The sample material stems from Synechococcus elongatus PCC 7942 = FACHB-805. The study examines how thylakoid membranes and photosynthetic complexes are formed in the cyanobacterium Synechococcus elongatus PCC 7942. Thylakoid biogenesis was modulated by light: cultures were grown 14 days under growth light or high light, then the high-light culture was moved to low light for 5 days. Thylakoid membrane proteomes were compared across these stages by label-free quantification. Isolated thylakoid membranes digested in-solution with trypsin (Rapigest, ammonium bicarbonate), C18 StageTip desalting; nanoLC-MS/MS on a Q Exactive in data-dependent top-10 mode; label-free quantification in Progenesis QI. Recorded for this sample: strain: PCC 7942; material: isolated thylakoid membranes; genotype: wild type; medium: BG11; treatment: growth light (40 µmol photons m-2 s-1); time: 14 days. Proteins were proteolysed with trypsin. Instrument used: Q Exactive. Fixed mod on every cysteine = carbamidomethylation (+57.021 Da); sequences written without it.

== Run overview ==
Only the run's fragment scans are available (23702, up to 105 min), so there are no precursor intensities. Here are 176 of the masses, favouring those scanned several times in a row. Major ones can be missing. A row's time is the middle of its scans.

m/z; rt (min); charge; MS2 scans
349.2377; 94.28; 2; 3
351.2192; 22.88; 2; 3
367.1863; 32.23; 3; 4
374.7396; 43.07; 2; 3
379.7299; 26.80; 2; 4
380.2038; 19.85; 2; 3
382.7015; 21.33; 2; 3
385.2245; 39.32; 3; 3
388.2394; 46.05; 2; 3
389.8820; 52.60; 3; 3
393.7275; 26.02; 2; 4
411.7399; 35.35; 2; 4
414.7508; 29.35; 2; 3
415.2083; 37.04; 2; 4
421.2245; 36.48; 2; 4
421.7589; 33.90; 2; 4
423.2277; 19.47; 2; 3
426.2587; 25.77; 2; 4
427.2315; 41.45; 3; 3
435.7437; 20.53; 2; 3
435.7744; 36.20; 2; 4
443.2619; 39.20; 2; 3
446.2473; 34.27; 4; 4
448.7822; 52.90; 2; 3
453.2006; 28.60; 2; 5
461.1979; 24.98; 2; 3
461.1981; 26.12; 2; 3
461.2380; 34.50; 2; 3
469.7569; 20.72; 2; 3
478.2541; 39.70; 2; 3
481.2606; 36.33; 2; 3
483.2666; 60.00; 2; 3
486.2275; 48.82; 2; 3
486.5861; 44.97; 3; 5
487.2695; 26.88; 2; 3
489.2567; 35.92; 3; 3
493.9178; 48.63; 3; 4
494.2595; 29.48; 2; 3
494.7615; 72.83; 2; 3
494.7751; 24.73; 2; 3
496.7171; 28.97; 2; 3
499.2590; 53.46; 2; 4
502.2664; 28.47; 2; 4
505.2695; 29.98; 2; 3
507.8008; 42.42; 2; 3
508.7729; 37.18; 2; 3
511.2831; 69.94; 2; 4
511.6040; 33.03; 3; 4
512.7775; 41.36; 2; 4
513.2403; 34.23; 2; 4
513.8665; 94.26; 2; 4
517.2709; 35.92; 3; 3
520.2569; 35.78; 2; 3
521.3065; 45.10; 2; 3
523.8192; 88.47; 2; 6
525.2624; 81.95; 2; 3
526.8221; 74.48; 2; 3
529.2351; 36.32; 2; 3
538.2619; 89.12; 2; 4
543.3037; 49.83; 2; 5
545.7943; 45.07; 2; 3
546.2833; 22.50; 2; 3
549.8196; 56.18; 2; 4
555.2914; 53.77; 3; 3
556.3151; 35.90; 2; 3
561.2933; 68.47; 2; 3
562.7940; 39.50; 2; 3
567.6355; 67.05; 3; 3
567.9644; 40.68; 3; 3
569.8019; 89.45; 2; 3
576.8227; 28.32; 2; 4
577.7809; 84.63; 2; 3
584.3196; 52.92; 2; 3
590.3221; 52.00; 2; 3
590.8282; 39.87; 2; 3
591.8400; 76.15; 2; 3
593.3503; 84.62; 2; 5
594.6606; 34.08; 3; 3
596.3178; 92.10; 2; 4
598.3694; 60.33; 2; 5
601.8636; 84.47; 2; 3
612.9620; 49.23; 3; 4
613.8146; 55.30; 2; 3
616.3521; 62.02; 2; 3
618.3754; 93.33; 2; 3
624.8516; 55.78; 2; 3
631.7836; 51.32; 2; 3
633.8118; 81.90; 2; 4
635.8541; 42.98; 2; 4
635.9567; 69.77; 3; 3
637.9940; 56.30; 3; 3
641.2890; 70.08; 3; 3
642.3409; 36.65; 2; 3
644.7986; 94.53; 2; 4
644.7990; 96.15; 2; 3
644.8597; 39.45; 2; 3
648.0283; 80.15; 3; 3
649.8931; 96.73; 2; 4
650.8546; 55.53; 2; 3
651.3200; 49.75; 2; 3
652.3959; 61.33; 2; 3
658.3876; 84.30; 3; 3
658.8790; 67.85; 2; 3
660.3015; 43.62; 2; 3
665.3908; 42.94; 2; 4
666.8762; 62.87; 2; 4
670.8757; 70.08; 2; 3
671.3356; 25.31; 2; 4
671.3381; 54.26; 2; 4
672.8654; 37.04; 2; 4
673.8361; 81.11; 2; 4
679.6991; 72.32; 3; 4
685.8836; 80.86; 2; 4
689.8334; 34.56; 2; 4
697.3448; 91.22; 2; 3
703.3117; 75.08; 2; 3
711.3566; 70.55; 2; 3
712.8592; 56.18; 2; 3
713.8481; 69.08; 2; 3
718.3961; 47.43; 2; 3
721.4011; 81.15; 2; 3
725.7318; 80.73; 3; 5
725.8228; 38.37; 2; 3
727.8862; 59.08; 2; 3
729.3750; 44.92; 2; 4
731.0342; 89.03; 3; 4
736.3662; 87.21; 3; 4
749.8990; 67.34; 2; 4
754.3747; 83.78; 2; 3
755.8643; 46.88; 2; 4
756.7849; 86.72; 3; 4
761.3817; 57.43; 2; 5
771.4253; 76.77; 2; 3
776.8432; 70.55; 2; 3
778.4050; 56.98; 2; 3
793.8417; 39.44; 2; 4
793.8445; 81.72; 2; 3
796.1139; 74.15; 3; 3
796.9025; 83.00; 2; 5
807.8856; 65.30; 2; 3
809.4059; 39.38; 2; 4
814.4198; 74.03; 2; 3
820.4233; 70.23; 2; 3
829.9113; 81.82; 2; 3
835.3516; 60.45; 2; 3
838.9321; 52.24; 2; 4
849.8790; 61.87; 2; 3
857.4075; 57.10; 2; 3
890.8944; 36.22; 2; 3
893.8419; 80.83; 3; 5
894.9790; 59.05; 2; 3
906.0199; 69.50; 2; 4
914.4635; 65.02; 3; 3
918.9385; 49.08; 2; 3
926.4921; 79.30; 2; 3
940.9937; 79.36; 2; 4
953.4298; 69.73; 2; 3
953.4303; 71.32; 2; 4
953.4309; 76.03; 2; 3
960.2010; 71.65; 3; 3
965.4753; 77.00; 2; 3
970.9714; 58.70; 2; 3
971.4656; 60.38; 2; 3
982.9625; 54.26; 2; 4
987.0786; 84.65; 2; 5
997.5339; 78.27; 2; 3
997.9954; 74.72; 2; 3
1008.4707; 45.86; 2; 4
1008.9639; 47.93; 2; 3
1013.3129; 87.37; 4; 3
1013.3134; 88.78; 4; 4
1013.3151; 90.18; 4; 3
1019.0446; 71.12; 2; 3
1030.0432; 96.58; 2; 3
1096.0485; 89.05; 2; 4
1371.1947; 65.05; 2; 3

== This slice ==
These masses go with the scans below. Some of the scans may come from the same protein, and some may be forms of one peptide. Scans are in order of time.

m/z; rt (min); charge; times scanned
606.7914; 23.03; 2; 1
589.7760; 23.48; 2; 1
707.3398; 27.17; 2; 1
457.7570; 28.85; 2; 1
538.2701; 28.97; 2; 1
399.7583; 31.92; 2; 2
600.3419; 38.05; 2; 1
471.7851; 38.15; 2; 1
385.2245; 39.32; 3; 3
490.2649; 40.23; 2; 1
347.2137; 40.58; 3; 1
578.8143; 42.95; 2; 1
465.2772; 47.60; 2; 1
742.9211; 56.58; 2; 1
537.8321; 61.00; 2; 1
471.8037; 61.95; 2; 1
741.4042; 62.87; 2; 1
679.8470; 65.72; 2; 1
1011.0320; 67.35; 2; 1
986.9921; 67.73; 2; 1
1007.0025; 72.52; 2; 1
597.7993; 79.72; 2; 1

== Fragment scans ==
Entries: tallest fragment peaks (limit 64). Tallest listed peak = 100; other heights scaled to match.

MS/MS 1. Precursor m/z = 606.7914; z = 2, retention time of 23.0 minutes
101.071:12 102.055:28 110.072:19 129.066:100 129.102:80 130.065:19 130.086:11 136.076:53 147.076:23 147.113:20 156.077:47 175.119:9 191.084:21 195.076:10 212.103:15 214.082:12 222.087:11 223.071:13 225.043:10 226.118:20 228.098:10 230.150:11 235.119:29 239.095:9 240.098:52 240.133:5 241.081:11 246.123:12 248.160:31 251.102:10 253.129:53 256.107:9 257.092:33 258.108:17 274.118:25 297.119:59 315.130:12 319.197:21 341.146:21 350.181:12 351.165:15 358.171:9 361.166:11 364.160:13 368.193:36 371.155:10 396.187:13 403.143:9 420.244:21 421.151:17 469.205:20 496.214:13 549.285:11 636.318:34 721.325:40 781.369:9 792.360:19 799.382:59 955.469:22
Best match: EQGVYSETATK - very strong
Source protein: Serine/threonine-protein kinase B (Synpcc7942_1294, Q31NP5)
Peak annotations: 101.07 -> Q immonium; 102.06 -> a1; 129.10 -> y1-H2O; 130.09 -> y1-NH3; 136.08 -> Y immonium; 147.11 -> y1; 230.15 -> y2-H2O; 240.10 -> b2-H2O; 241.08 -> b2-NH3; 248.16 -> y2; 258.11 -> b2; 297.12 -> b3-H2O; 315.13 -> b3; 319.20 -> y3; 396.19 -> b4-H2O; 420.24 -> y4; 549.29 -> y5; 636.32 -> y6; 781.37 -> y7-H2O; 799.38 -> y7; 955.47 -> y9

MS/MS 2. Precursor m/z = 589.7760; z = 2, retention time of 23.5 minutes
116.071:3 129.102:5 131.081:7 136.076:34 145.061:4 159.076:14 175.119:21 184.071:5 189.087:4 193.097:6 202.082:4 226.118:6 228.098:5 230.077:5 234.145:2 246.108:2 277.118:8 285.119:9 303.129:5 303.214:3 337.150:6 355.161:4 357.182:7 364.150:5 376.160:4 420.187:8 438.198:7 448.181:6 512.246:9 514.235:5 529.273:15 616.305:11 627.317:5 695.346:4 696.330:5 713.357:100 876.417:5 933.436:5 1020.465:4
Best match: TGSGYPSPQER - very strong
Source protein: Serine/threonine-protein kinase B (Synpcc7942_1294, Q31NP5)
Peak annotations: 131.08 -> a2; 136.08 -> Y immonium; 145.06 -> GS internal; 159.08 -> b2; 175.12 -> y1; 184.07 -> GSG-H2O internal; 202.08 -> GSG internal; 226.12 -> PQ internal; 228.10 -> b3-H2O; 246.11 -> b3; 285.12 -> b4-H2O; 303.13 -> b4; 337.15 -> PQE-H2O internal; 355.16 -> PQE internal; 357.18 -> y6 2+; 448.18 -> b5-H2O; 512.25 -> y4-NH3; 529.27 -> y4; 616.31 -> y5; 695.35 -> y6-H2O; 696.33 -> y6-NH3; 713.36 -> y6; 876.42 -> y7; 933.44 -> y8; 1020.47 -> y9

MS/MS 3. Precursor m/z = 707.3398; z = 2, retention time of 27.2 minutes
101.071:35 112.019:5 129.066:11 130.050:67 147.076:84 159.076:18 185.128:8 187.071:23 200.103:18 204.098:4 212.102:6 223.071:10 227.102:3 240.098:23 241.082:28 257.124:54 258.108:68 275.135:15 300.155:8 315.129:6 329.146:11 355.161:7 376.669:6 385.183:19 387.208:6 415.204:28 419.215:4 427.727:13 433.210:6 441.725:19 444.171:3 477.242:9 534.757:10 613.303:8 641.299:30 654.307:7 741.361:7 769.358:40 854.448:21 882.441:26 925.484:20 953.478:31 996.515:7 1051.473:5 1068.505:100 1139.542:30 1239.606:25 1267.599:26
Best match: SGNRPEQLADAQQ - very strong
Source protein: Serine/threonine-protein kinase B (Synpcc7942_1294, Q31NP5)
Peak annotations: 101.07 -> Q immonium; 129.07 -> y1-H2O; 130.05 -> y1-NH3; 147.08 -> y1; 159.08 -> AD-CO internal; 185.13 -> LA internal; 187.07 -> AD internal; 200.10 -> AQ internal; 227.10 -> PE internal; 257.12 -> y2-H2O; 258.11 -> y2-NH3; 275.14 -> y2; 300.16 -> LAD internal; 315.13 -> DAQ internal; 329.15 -> y3-NH3; 355.16 -> PEQ internal; 376.67 -> b7-NH3 2+; 385.18 -> b7 2+; 387.21 -> a4; 415.20 -> b4; 433.21 -> b8-NH3 2+; 441.73 -> b8 2+; 444.17 -> y4-NH3; 477.24 -> b9 2+; 534.76 -> b10 2+; 613.30 -> a6; 641.30 -> b6; 654.31 -> PEQLAD internal; 741.36 -> a7; 769.36 -> b7; 854.45 -> a8; 882.44 -> b8; 925.48 -> a9; 953.48 -> b9; 1051.47 -> b10-NH3; 1068.51 -> b10; 1139.54 -> b11; 1239.61 -> a12; 1267.60 -> b12

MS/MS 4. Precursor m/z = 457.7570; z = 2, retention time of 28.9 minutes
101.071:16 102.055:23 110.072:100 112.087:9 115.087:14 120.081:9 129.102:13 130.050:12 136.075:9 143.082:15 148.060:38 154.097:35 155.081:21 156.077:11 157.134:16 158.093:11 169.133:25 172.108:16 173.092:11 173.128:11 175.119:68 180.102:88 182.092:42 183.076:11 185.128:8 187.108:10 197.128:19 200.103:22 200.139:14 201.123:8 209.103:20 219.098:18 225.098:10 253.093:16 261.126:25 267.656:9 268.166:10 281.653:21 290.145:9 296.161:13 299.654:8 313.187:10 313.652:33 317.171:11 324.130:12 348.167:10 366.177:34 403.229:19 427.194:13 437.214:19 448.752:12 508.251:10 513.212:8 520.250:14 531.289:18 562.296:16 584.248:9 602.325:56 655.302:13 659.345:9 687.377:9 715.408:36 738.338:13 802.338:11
Best match: QAIAQLDR - very strong
Source protein: ATP phosphoribosyltransferase regulatory subunit (hisZ, Q55267)
Peak annotations: 101.07 -> a1; 112.09 -> R-NH3 immonium; 158.09 -> y1-NH3; 172.11 -> a2; 175.12 -> y1; 182.09 -> b2-H2O; 183.08 -> b2-NH3; 200.10 -> b2; 290.15 -> y2; 296.16 -> b3-NH3; 313.19 -> b3; 403.23 -> y3; 448.75 -> parent-H2O 2+; 531.29 -> y4; 602.33 -> y5; 715.41 -> y6

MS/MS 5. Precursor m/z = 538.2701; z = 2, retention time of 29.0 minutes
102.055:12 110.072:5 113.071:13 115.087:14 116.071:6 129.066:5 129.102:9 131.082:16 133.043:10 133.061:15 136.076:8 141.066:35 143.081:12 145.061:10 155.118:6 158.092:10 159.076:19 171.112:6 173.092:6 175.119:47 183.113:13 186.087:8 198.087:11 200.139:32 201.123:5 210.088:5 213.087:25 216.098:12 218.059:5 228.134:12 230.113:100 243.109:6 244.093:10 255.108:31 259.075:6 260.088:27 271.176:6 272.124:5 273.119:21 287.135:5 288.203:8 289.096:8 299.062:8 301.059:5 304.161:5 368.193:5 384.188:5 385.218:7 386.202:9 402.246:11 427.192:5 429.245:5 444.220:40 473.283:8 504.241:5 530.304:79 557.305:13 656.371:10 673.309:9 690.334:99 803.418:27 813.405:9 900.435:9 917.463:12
Best match: GTNLCGANLR - very strong
Source protein: Serine/threonine-protein kinase B (Synpcc7942_1294, Q31NP5)
Peak annotations: 129.07 -> GA internal; 131.08 -> a2; 133.04 -> C(cam) immonium; 141.07 -> b2-H2O; 158.09 -> y1-NH3; 159.08 -> b2; 175.12 -> y1; 186.09 -> AN internal; 198.09 -> TN-H2O internal; 200.14 -> NL-CO internal; 216.10 -> TN internal; 218.06 -> CG internal; 228.13 -> NL internal; 243.11 -> GAN internal; 255.11 -> b3-H2O; 271.18 -> y2-NH3; 273.12 -> b3; 288.20 -> y2; 289.10 -> CGA internal; 368.19 -> b4-H2O; 385.22 -> y3-NH3; 386.20 -> b4; 402.25 -> y3; 473.28 -> y4; 530.30 -> y5; 673.31 -> y6-NH3; 690.33 -> y6; 803.42 -> y7; 900.44 -> y8-NH3; 917.46 -> y8

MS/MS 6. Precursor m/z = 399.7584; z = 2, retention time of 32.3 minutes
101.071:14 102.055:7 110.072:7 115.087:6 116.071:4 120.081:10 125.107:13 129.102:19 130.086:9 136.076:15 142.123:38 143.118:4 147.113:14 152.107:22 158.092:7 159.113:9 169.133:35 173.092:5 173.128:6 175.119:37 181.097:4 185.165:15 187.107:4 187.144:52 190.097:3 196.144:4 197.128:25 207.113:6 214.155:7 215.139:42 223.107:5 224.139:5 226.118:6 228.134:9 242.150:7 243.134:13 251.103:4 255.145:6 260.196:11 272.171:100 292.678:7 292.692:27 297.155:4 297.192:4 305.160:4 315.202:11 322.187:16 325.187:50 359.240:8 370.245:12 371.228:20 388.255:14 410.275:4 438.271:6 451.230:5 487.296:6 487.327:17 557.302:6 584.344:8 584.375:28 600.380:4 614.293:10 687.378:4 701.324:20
Best match: LTPVQLK - strong
Source protein: Serine/threonine-protein kinase B (Synpcc7942_1294, Q31NP5)
Peak annotations: 101.07 -> Q immonium; 129.10 -> y1-H2O; 130.09 -> y1-NH3; 147.11 -> y1; 187.14 -> a2; 197.13 -> b2-H2O; 215.14 -> b2; 260.20 -> y2; 292.69 -> y5 2+; 325.19 -> PVQ internal; 370.25 -> y3-H2O; 371.23 -> y3-NH3; 388.26 -> y3; 438.27 -> PVQL internal; 487.33 -> y4; 584.38 -> y5

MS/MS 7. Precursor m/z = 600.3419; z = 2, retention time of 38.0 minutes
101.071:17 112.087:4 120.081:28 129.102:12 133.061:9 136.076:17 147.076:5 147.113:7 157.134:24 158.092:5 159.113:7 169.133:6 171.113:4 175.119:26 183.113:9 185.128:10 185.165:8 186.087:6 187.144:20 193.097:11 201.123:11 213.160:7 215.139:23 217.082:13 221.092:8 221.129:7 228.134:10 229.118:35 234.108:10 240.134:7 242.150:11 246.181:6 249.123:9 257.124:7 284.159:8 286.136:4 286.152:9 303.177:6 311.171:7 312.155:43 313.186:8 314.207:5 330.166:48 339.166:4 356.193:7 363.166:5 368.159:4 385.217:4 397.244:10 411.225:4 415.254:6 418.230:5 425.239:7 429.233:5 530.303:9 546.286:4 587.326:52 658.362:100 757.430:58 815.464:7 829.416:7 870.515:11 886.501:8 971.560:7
Best match: LDTLVAGGAVQR - very strong
Source protein: ATP phosphoribosyltransferase regulatory subunit (hisZ, Q55267)
Peak annotations: 101.07 -> Q immonium; 112.09 -> R-NH3 immonium; 158.09 -> y1-NH3; 171.11 -> VA internal; 175.12 -> y1; 185.17 -> LV-CO internal; 186.09 -> AGG internal; 187.14 -> TL-CO internal; 201.12 -> a2; 213.16 -> LV internal; 215.14 -> TL internal; 217.08 -> DT internal; 228.13 -> VQ internal; 229.12 -> b2; 257.12 -> AGGA internal; 286.15 -> y2-NH3; 303.18 -> y2; 312.16 -> b3-H2O; 314.21 -> TLV internal; 330.17 -> b3; 356.19 -> GAVQ internal; 385.22 -> y3-NH3; 425.24 -> b4-H2O; 429.23 -> DTLV internal; 530.30 -> y5; 587.33 -> y6; 658.36 -> y7; 757.43 -> y8; 870.52 -> y9; 971.56 -> y10

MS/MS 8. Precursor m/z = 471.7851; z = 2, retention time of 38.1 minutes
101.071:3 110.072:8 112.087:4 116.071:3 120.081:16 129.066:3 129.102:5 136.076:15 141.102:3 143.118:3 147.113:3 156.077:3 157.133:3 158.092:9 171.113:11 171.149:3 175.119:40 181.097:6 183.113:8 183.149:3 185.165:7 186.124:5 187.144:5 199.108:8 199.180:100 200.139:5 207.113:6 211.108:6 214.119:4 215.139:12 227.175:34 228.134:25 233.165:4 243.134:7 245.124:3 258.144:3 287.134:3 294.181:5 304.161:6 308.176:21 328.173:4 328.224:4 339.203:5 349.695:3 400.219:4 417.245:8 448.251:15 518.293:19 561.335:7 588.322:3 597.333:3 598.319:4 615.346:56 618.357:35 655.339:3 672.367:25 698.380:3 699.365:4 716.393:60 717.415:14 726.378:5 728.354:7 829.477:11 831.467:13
Best match: IITPTLER - very strong
Source protein: ATP phosphoribosyltransferase regulatory subunit (hisZ, Q55267)
Peak annotations: 112.09 -> R-NH3 immonium; 158.09 -> y1-NH3; 171.11 -> TP-CO internal; 175.12 -> y1; 181.10 -> TP-H2O internal; 187.14 -> IT-CO internal; 199.11 -> TP internal; 199.18 -> a2; 215.14 -> IT internal; 227.18 -> b2; 243.13 -> LE internal; 287.13 -> y2-NH3; 304.16 -> y2; 308.18 -> y5 2+; 328.22 -> b3; 349.70 -> y6-H2O 2+; 400.22 -> y3-NH3; 417.25 -> y3; 518.29 -> y4; 597.33 -> y5-H2O; 598.32 -> y5-NH3; 615.35 -> y5; 698.38 -> y6-H2O; 699.37 -> y6-NH3; 716.39 -> y6; 829.48 -> y7

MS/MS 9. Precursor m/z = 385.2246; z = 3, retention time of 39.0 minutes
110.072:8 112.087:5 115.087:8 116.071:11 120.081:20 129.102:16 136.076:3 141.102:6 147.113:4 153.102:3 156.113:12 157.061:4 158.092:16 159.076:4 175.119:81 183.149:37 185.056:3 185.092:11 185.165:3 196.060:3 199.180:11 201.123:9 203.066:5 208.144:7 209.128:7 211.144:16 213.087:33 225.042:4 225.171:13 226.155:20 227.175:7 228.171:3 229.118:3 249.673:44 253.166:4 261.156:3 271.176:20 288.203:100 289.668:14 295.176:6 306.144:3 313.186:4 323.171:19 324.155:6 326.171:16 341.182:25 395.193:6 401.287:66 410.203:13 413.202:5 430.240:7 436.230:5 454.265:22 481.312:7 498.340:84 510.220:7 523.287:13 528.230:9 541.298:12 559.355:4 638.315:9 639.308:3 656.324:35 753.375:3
Best match: KPDLSDPILR - very strong
Source protein: Cytochrome b6-f complex subunit 4 (petD, Q54710)
Peak annotations: 112.09 -> R-NH3 immonium; 158.09 -> y1-NH3; 175.12 -> y1; 183.15 -> PI-CO internal; 185.06 -> SD-H2O internal; 185.09 -> PD-CO internal; 199.18 -> IL-CO internal; 201.12 -> LS internal; 203.07 -> SD internal; 208.14 -> b2-H2O; 209.13 -> b2-NH3; 211.14 -> PI internal; 213.09 -> PD internal; 226.16 -> b2; 227.18 -> IL internal; 229.12 -> DL internal; 249.67 -> y4 2+; 271.18 -> y2-NH3; 288.20 -> y2; 313.19 -> a3; 323.17 -> b3-H2O; 324.16 -> b3-NH3; 326.17 -> PDL internal; 341.18 -> b3; 401.29 -> y3; 413.20 -> PDLS internal; 454.27 -> b4; 481.31 -> y4-NH3; 498.34 -> y4; 523.29 -> b5-H2O; 528.23 -> PDLSD internal; 541.30 -> b5; 638.32 -> b6-H2O; 656.32 -> b6; 753.38 -> b7

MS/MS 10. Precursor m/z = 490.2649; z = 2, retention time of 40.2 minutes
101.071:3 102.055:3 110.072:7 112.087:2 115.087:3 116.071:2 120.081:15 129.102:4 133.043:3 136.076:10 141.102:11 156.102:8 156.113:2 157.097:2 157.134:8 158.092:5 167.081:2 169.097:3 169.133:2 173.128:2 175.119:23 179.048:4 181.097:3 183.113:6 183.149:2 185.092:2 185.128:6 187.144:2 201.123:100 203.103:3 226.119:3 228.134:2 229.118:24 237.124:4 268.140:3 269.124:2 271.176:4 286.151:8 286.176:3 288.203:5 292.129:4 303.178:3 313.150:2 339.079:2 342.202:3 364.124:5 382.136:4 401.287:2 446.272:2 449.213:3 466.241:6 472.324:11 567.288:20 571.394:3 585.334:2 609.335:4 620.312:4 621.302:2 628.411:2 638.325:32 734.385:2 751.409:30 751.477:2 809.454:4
Best match: DILATYQR - very strong
Source protein: Serine/threonine-protein kinase B (Synpcc7942_1294, Q31NP5)
Peak annotations: 101.07 -> Q immonium; 112.09 -> R-NH3 immonium; 136.08 -> Y immonium; 157.13 -> LA-CO internal; 158.09 -> y1-NH3; 175.12 -> y1; 185.13 -> LA internal; 201.12 -> a2; 229.12 -> b2; 286.15 -> y2-NH3; 286.18 -> LAT internal; 292.13 -> YQ internal; 303.18 -> y2; 342.20 -> b3; 449.21 -> y3-NH3; 466.24 -> y3; 567.29 -> y4; 620.31 -> y5-H2O; 621.30 -> y5-NH3; 638.33 -> y5; 734.39 -> y6-NH3; 751.41 -> y6

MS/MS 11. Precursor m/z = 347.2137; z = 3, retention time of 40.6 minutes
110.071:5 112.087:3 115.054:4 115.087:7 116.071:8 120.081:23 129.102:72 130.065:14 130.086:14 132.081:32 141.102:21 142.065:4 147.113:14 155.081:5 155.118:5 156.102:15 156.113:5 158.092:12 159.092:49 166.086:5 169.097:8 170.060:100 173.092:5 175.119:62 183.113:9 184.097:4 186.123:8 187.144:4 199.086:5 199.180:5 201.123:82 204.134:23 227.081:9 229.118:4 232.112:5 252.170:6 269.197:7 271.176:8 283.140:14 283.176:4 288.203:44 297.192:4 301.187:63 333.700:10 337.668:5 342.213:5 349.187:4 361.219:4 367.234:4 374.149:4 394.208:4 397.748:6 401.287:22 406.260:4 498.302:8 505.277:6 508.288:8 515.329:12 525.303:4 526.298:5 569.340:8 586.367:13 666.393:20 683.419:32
Best match: DIKPANLLR - very strong
Source protein: Serine/threonine-protein kinase B (Synpcc7942_1294, Q31NP5)
Peak annotations: 112.09 -> R-NH3 immonium; 158.09 -> y1-NH3; 175.12 -> y1; 201.12 -> a2; 229.12 -> b2; 271.18 -> y2-NH3; 283.14 -> PAN internal; 288.20 -> y2; 297.19 -> KPA internal; 333.70 -> y6-NH3 2+; 342.21 -> y6 2+; 397.75 -> y7-NH3 2+; 401.29 -> y3; 406.26 -> y7 2+; 498.30 -> y4-NH3; 515.33 -> y4; 525.30 -> b5; 569.34 -> y5-NH3; 586.37 -> y5; 666.39 -> y6-NH3; 683.42 -> y6

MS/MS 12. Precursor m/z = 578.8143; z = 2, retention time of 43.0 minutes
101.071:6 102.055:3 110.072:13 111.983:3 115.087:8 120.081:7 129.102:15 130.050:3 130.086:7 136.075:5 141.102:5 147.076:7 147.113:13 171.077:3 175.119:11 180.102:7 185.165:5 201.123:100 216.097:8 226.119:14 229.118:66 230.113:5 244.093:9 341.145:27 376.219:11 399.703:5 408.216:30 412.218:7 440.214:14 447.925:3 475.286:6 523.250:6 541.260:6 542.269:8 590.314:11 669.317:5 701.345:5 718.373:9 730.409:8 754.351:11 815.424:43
Best match: DLLPQDVTQK - very strong
Source protein: ATP phosphoribosyltransferase regulatory subunit (hisZ, Q55267)
Peak annotations: 101.07 -> Q immonium; 129.10 -> y1-H2O; 130.09 -> y1-NH3; 147.11 -> y1; 201.12 -> a2; 216.10 -> QD-CO internal; 226.12 -> PQ internal; 229.12 -> b2; 230.11 -> TQ internal; 244.09 -> QD internal; 341.15 -> PQD internal; 376.22 -> y3; 399.70 -> y7-NH3 2+; 408.22 -> y7 2+; 440.21 -> PQDV internal; 475.29 -> y4; 541.26 -> PQDVT internal; 590.31 -> y5; 669.32 -> PQDVTQ internal; 701.35 -> y6-NH3; 718.37 -> y6; 815.42 -> y7

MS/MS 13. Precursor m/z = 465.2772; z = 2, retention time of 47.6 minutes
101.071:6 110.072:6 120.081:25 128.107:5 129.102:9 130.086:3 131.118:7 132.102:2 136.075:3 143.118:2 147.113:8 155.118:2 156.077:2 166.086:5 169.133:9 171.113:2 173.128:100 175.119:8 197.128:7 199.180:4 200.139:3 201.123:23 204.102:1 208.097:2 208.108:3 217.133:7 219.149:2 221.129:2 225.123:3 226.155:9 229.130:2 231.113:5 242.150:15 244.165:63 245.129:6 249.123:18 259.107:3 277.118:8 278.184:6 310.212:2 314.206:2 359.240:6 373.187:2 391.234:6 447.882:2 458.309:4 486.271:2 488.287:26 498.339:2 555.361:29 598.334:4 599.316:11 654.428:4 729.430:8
Best match: SLLQPFPK - very strong
Source protein: ATP phosphoribosyltransferase regulatory subunit (hisZ, Q55267)
Peak annotations: 101.07 -> Q immonium; 120.08 -> F immonium; 129.10 -> y1-H2O; 130.09 -> y1-NH3; 147.11 -> y1; 173.13 -> a2; 201.12 -> b2; 217.13 -> PF-CO internal; 226.16 -> y2-H2O; 242.15 -> LQ internal; 244.17 -> y2; 245.13 -> PF internal; 314.21 -> b3; 373.19 -> QPF internal; 391.23 -> y3; 486.27 -> LQPF internal; 488.29 -> y4; 599.32 -> y5-NH3; 729.43 -> y6

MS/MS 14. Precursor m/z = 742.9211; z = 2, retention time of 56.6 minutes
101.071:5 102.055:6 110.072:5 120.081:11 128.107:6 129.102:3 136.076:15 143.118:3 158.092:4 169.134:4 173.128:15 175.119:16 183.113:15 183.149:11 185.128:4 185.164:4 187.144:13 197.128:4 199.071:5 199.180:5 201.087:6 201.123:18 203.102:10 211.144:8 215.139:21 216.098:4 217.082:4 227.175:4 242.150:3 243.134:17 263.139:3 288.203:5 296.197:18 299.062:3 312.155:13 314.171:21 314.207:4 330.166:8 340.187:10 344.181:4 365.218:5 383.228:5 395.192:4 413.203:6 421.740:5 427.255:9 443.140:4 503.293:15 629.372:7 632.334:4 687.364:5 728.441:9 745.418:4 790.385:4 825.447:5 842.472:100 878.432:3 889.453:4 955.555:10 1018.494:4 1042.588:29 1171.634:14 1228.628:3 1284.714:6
Best match: VTLESLPLESQLR - very strong
Source protein: ATP phosphoribosyltransferase regulatory subunit (hisZ, Q55267)
Peak annotations: 101.07 -> Q immonium; 102.06 -> E immonium; 158.09 -> y1-NH3; 173.13 -> a2; 175.12 -> y1; 183.11 -> b2-H2O; 183.15 -> LP-CO internal; 187.14 -> TL-CO internal; 197.13 -> TL-H2O internal; 199.07 -> ES-H2O internal; 201.12 -> b2; 211.14 -> LP internal; 215.14 -> TL internal; 216.10 -> SQ internal; 217.08 -> ES internal; 242.15 -> QL internal; 243.13 -> LE internal; 288.20 -> y2; 296.20 -> b3-H2O; 312.16 -> LES-H2O internal; 314.21 -> b3; 330.17 -> LES internal; 340.19 -> PLE internal; 344.18 -> TLE internal; 421.74 -> y7 2+; 503.29 -> y4; 632.33 -> y5; 745.42 -> y6; 825.45 -> y7-NH3; 842.47 -> y7; 955.56 -> y8; 1042.59 -> y9; 1171.63 -> y10; 1284.71 -> y11

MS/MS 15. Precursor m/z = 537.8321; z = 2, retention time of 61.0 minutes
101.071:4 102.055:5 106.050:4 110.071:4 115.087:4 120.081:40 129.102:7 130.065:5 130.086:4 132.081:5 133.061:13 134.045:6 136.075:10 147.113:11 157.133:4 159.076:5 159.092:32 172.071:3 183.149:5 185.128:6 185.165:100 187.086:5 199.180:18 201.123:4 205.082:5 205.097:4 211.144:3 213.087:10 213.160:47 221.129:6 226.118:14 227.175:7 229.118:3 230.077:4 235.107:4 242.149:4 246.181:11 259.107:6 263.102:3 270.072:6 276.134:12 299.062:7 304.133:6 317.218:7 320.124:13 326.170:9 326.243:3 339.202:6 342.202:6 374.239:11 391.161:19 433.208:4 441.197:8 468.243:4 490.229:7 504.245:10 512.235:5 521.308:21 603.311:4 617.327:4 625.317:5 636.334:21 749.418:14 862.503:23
Best match: LVLIDFGAVK - very strong
Source protein: Serine/threonine-protein kinase B (Synpcc7942_1294, Q31NP5)
Peak annotations: 120.08 -> F immonium; 129.10 -> y1-H2O; 130.09 -> y1-NH3; 147.11 -> y1; 185.17 -> a2; 199.18 -> LI-CO internal; 201.12 -> ID-CO internal; 205.10 -> FG internal; 213.16 -> b2; 227.18 -> LI internal; 229.12 -> ID internal; 235.11 -> DF-CO internal; 246.18 -> y2; 263.10 -> DF internal; 276.13 -> FGA internal; 317.22 -> y3; 320.12 -> DFG internal; 326.24 -> b3; 342.20 -> LID internal; 374.24 -> y4; 391.16 -> DFGA internal; 433.21 -> IDFG internal; 521.31 -> y5; 636.33 -> y6; 749.42 -> y7; 862.50 -> y8

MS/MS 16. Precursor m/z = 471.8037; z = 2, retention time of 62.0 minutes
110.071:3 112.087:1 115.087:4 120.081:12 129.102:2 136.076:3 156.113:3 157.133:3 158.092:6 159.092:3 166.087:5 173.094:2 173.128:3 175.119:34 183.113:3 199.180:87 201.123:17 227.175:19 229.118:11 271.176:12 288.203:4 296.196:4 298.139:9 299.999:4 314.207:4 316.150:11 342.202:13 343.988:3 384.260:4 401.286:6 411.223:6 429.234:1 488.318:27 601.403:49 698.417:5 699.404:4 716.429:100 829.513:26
Best match: LLDLSLLR - very strong
Source protein: ATP phosphoribosyltransferase regulatory subunit (hisZ, Q55267)
Peak annotations: 112.09 -> R-NH3 immonium; 158.09 -> y1-NH3; 173.13 -> LS-CO internal; 175.12 -> y1; 183.11 -> LS-H2O internal; 199.18 -> a2; 201.12 -> LS internal; 227.18 -> b2; 229.12 -> LD internal; 271.18 -> y2-NH3; 288.20 -> y2; 298.14 -> DLS-H2O internal; 314.21 -> a3; 316.15 -> DLS internal; 342.20 -> b3; 384.26 -> y3-NH3; 401.29 -> y3; 429.23 -> LDLS internal; 488.32 -> y4; 601.40 -> y5; 698.42 -> y6-H2O; 699.40 -> y6-NH3; 716.43 -> y6; 829.51 -> y7

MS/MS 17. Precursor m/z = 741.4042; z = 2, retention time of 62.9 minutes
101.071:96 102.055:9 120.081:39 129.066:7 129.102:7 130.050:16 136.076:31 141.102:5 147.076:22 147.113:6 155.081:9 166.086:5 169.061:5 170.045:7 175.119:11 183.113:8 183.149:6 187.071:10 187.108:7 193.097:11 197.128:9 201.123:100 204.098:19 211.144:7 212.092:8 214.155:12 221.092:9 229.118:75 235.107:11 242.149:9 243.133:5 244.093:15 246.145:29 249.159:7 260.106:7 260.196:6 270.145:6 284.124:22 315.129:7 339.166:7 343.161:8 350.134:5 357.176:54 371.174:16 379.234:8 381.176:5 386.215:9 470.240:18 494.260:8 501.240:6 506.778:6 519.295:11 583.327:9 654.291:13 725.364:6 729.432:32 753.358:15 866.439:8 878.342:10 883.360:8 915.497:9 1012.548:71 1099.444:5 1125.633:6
Best match: DLQLPGEPLCVIK - very strong
Source protein: Serine/threonine-protein kinase B (Synpcc7942_1294, Q31NP5)
Peak annotations: 101.07 -> Q immonium; 102.06 -> E immonium; 129.10 -> y1-H2O; 147.11 -> y1; 201.12 -> a2; 229.12 -> b2; 260.20 -> y2; 284.12 -> PGE internal; 339.17 -> b3-H2O; 357.18 -> b3; 371.17 -> PLC internal; 381.18 -> PGEP internal; 470.24 -> PLCV internal; 494.26 -> PGEPL internal; 506.78 -> y9 2+; 519.30 -> y4; 583.33 -> PLCVI internal; 654.29 -> PGEPLC internal; 729.43 -> y6; 915.50 -> y8; 1012.55 -> y9; 1125.63 -> y10

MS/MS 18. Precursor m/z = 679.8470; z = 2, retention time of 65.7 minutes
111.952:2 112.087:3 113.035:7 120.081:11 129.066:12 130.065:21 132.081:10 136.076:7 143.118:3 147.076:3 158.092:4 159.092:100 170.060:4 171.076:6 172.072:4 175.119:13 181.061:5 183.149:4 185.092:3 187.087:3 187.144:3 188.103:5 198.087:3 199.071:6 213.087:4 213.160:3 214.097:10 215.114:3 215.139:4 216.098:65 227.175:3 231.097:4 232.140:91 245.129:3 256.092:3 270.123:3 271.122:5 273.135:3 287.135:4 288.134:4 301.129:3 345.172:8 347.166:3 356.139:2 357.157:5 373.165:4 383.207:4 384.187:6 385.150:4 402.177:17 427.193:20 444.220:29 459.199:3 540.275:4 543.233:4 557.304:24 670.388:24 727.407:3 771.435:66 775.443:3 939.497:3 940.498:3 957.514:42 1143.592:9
Best match: TNWWTILPDGR - very strong
Source protein: Serine/threonine-protein kinase B (Synpcc7942_1294, Q31NP5)
Peak annotations: 112.09 -> R-NH3 immonium; 158.09 -> y1-NH3; 159.09 -> W immonium; 175.12 -> y1; 185.09 -> PD-CO internal; 187.14 -> TI-CO internal; 188.10 -> a2; 198.09 -> b2-H2O; 199.07 -> b2-NH3; 213.09 -> PD internal; 215.11 -> y2-NH3; 215.14 -> TI internal; 216.10 -> b2; 227.18 -> IL internal; 232.14 -> y2; 270.12 -> WT-H2O internal; 273.14 -> NW-CO internal; 288.13 -> WT internal; 301.13 -> NW internal; 345.17 -> WW-CO internal; 347.17 -> y3; 373.17 -> WW internal; 385.15 -> b3-NH3; 402.18 -> b3; 427.19 -> y4-NH3; 444.22 -> y4; 540.28 -> y5-NH3; 557.30 -> y5; 670.39 -> y6; 771.44 -> y7; 939.50 -> y8-H2O; 940.50 -> y8-H2O M+1; 957.51 -> y8; 1143.59 -> y9

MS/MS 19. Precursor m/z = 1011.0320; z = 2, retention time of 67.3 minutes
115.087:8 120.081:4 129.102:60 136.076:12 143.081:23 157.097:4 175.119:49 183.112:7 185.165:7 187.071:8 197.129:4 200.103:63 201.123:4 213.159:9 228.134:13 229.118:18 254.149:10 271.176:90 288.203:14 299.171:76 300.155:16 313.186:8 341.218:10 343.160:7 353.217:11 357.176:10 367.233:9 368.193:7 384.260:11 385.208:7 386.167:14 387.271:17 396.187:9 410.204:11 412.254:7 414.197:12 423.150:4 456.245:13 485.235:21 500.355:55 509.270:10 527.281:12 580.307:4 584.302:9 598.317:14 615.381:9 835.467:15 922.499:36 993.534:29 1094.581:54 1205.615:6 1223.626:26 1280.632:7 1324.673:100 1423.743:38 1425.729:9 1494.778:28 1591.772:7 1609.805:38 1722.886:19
Best match: no confident match

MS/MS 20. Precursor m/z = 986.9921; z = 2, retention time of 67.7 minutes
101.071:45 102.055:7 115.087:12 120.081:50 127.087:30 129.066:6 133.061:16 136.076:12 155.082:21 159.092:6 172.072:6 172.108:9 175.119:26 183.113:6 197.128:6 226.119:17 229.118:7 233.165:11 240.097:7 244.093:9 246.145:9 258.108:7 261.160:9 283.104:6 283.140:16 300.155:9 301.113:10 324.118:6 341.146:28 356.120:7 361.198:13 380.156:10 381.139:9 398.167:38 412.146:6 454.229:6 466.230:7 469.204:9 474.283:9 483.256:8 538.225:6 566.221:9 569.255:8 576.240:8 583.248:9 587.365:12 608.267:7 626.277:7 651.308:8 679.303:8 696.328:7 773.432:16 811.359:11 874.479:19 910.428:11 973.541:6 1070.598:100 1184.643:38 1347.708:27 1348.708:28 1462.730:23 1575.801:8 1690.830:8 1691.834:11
Best match: GPQDLDYNPVTGELLWR - very strong
Source protein: Serine/threonine-protein kinase B (Synpcc7942_1294, Q31NP5)
Peak annotations: 101.07 -> Q immonium; 102.06 -> E immonium; 127.09 -> a2; 136.08 -> Y immonium; 155.08 -> b2; 159.09 -> W immonium; 175.12 -> y1; 197.13 -> PV internal; 226.12 -> PQ internal; 229.12 -> DL internal; 244.09 -> QD internal; 283.14 -> b3; 300.16 -> GEL internal; 341.15 -> PQD internal; 361.20 -> y2; 380.16 -> b4-H2O; 381.14 -> b4-NH3; 398.17 -> b4; 454.23 -> PQDL internal; 474.28 -> y3; 569.26 -> PQDLD internal; 587.37 -> y4; 608.27 -> b6-H2O; 626.28 -> b6; 773.43 -> y6; 874.48 -> y7; 973.54 -> y8; 1070.60 -> y9; 1184.64 -> y10; 1347.71 -> y11; 1348.71 -> y11 M+1; 1462.73 -> y12; 1690.83 -> y14; 1691.83 -> y14 M+1

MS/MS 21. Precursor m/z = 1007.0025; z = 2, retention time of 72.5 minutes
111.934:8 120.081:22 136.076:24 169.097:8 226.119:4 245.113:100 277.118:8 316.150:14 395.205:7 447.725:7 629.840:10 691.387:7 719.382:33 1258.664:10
Best match: IGSHPQVPTLLDYFEAPE - strong
Source protein: Serine/threonine-protein kinase B (Synpcc7942_1294, Q31NP5)
Peak annotations: 120.08 -> F immonium; 136.08 -> Y immonium; 169.10 -> AP internal; 226.12 -> PQ internal; 245.11 -> y2; 277.12 -> FE internal; 316.15 -> y3; 395.21 -> b4; 629.84 -> b12 2+; 691.39 -> a7; 719.38 -> b7; 1258.66 -> b12

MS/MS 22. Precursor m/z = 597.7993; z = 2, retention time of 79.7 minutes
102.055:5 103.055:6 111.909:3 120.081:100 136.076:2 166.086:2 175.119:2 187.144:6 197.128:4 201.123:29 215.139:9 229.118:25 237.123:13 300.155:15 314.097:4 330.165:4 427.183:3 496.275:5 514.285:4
Best match: no reliable match

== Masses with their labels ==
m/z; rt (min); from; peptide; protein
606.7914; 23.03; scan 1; EQGVYSETATK; Serine/threonine-protein kinase B (Q31NP5)
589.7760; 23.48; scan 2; TGSGYPSPQER; Serine/threonine-protein kinase B (Q31NP5)
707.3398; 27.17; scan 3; SGNRPEQLADAQQ; Serine/threonine-protein kinase B (Q31NP5)
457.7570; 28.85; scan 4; QAIAQLDR; hisZ
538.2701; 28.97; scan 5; GTNLCGANLR; Serine/threonine-protein kinase B (Q31NP5)
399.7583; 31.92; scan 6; LTPVQLK; Serine/threonine-protein kinase B (Q31NP5)
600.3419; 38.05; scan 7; LDTLVAGGAVQR; hisZ
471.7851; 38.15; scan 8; IITPTLER; hisZ
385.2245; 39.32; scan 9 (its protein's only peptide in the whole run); KPDLSDPILR; petD (rests on one peptide)
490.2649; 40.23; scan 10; DILATYQR; Serine/threonine-protein kinase B (Q31NP5)
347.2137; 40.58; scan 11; DIKPANLLR; Serine/threonine-protein kinase B (Q31NP5)
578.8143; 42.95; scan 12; DLLPQDVTQK; hisZ
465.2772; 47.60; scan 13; SLLQPFPK; hisZ
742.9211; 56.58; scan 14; VTLESLPLESQLR; hisZ
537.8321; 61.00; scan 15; LVLIDFGAVK; Serine/threonine-protein kinase B (Q31NP5)
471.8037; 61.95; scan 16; LLDLSLLR; hisZ
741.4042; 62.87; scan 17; DLQLPGEPLCVIK; Serine/threonine-protein kinase B (Q31NP5)
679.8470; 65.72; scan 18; TNWWTILPDGR; Serine/threonine-protein kinase B (Q31NP5)
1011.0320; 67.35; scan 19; unassigned; -
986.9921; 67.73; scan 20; GPQDLDYNPVTGELLWR; Serine/threonine-protein kinase B (Q31NP5)
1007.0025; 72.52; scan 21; IGSHPQVPTLLDYFEAPE; Serine/threonine-protein kinase B (Q31NP5)
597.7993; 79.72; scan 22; unassigned; -

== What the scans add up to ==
- Scans 1, 2, 3, 5, 6, 10, 11, 15, 17, 18, 20 and 21: 12 peptides of Serine/threonine-protein kinase B (Synpcc7942_1294, Q31NP5). These scans cover residues 53-65, 94-111, 131-141, 163-171, 178-187, 243-259, 324-334, 347-359, 385-392, 484-493, 497-503 and 507-517 of its 522 residues.
- Scans 4, 7, 8, 12, 13, 14 and 16: 7 peptides of ATP phosphoribosyltransferase regulatory subunit (hisZ, Q55267). These scans cover residues 11-20, 39-58, 172-179, 187-207 and 262-269 of its 420 residues.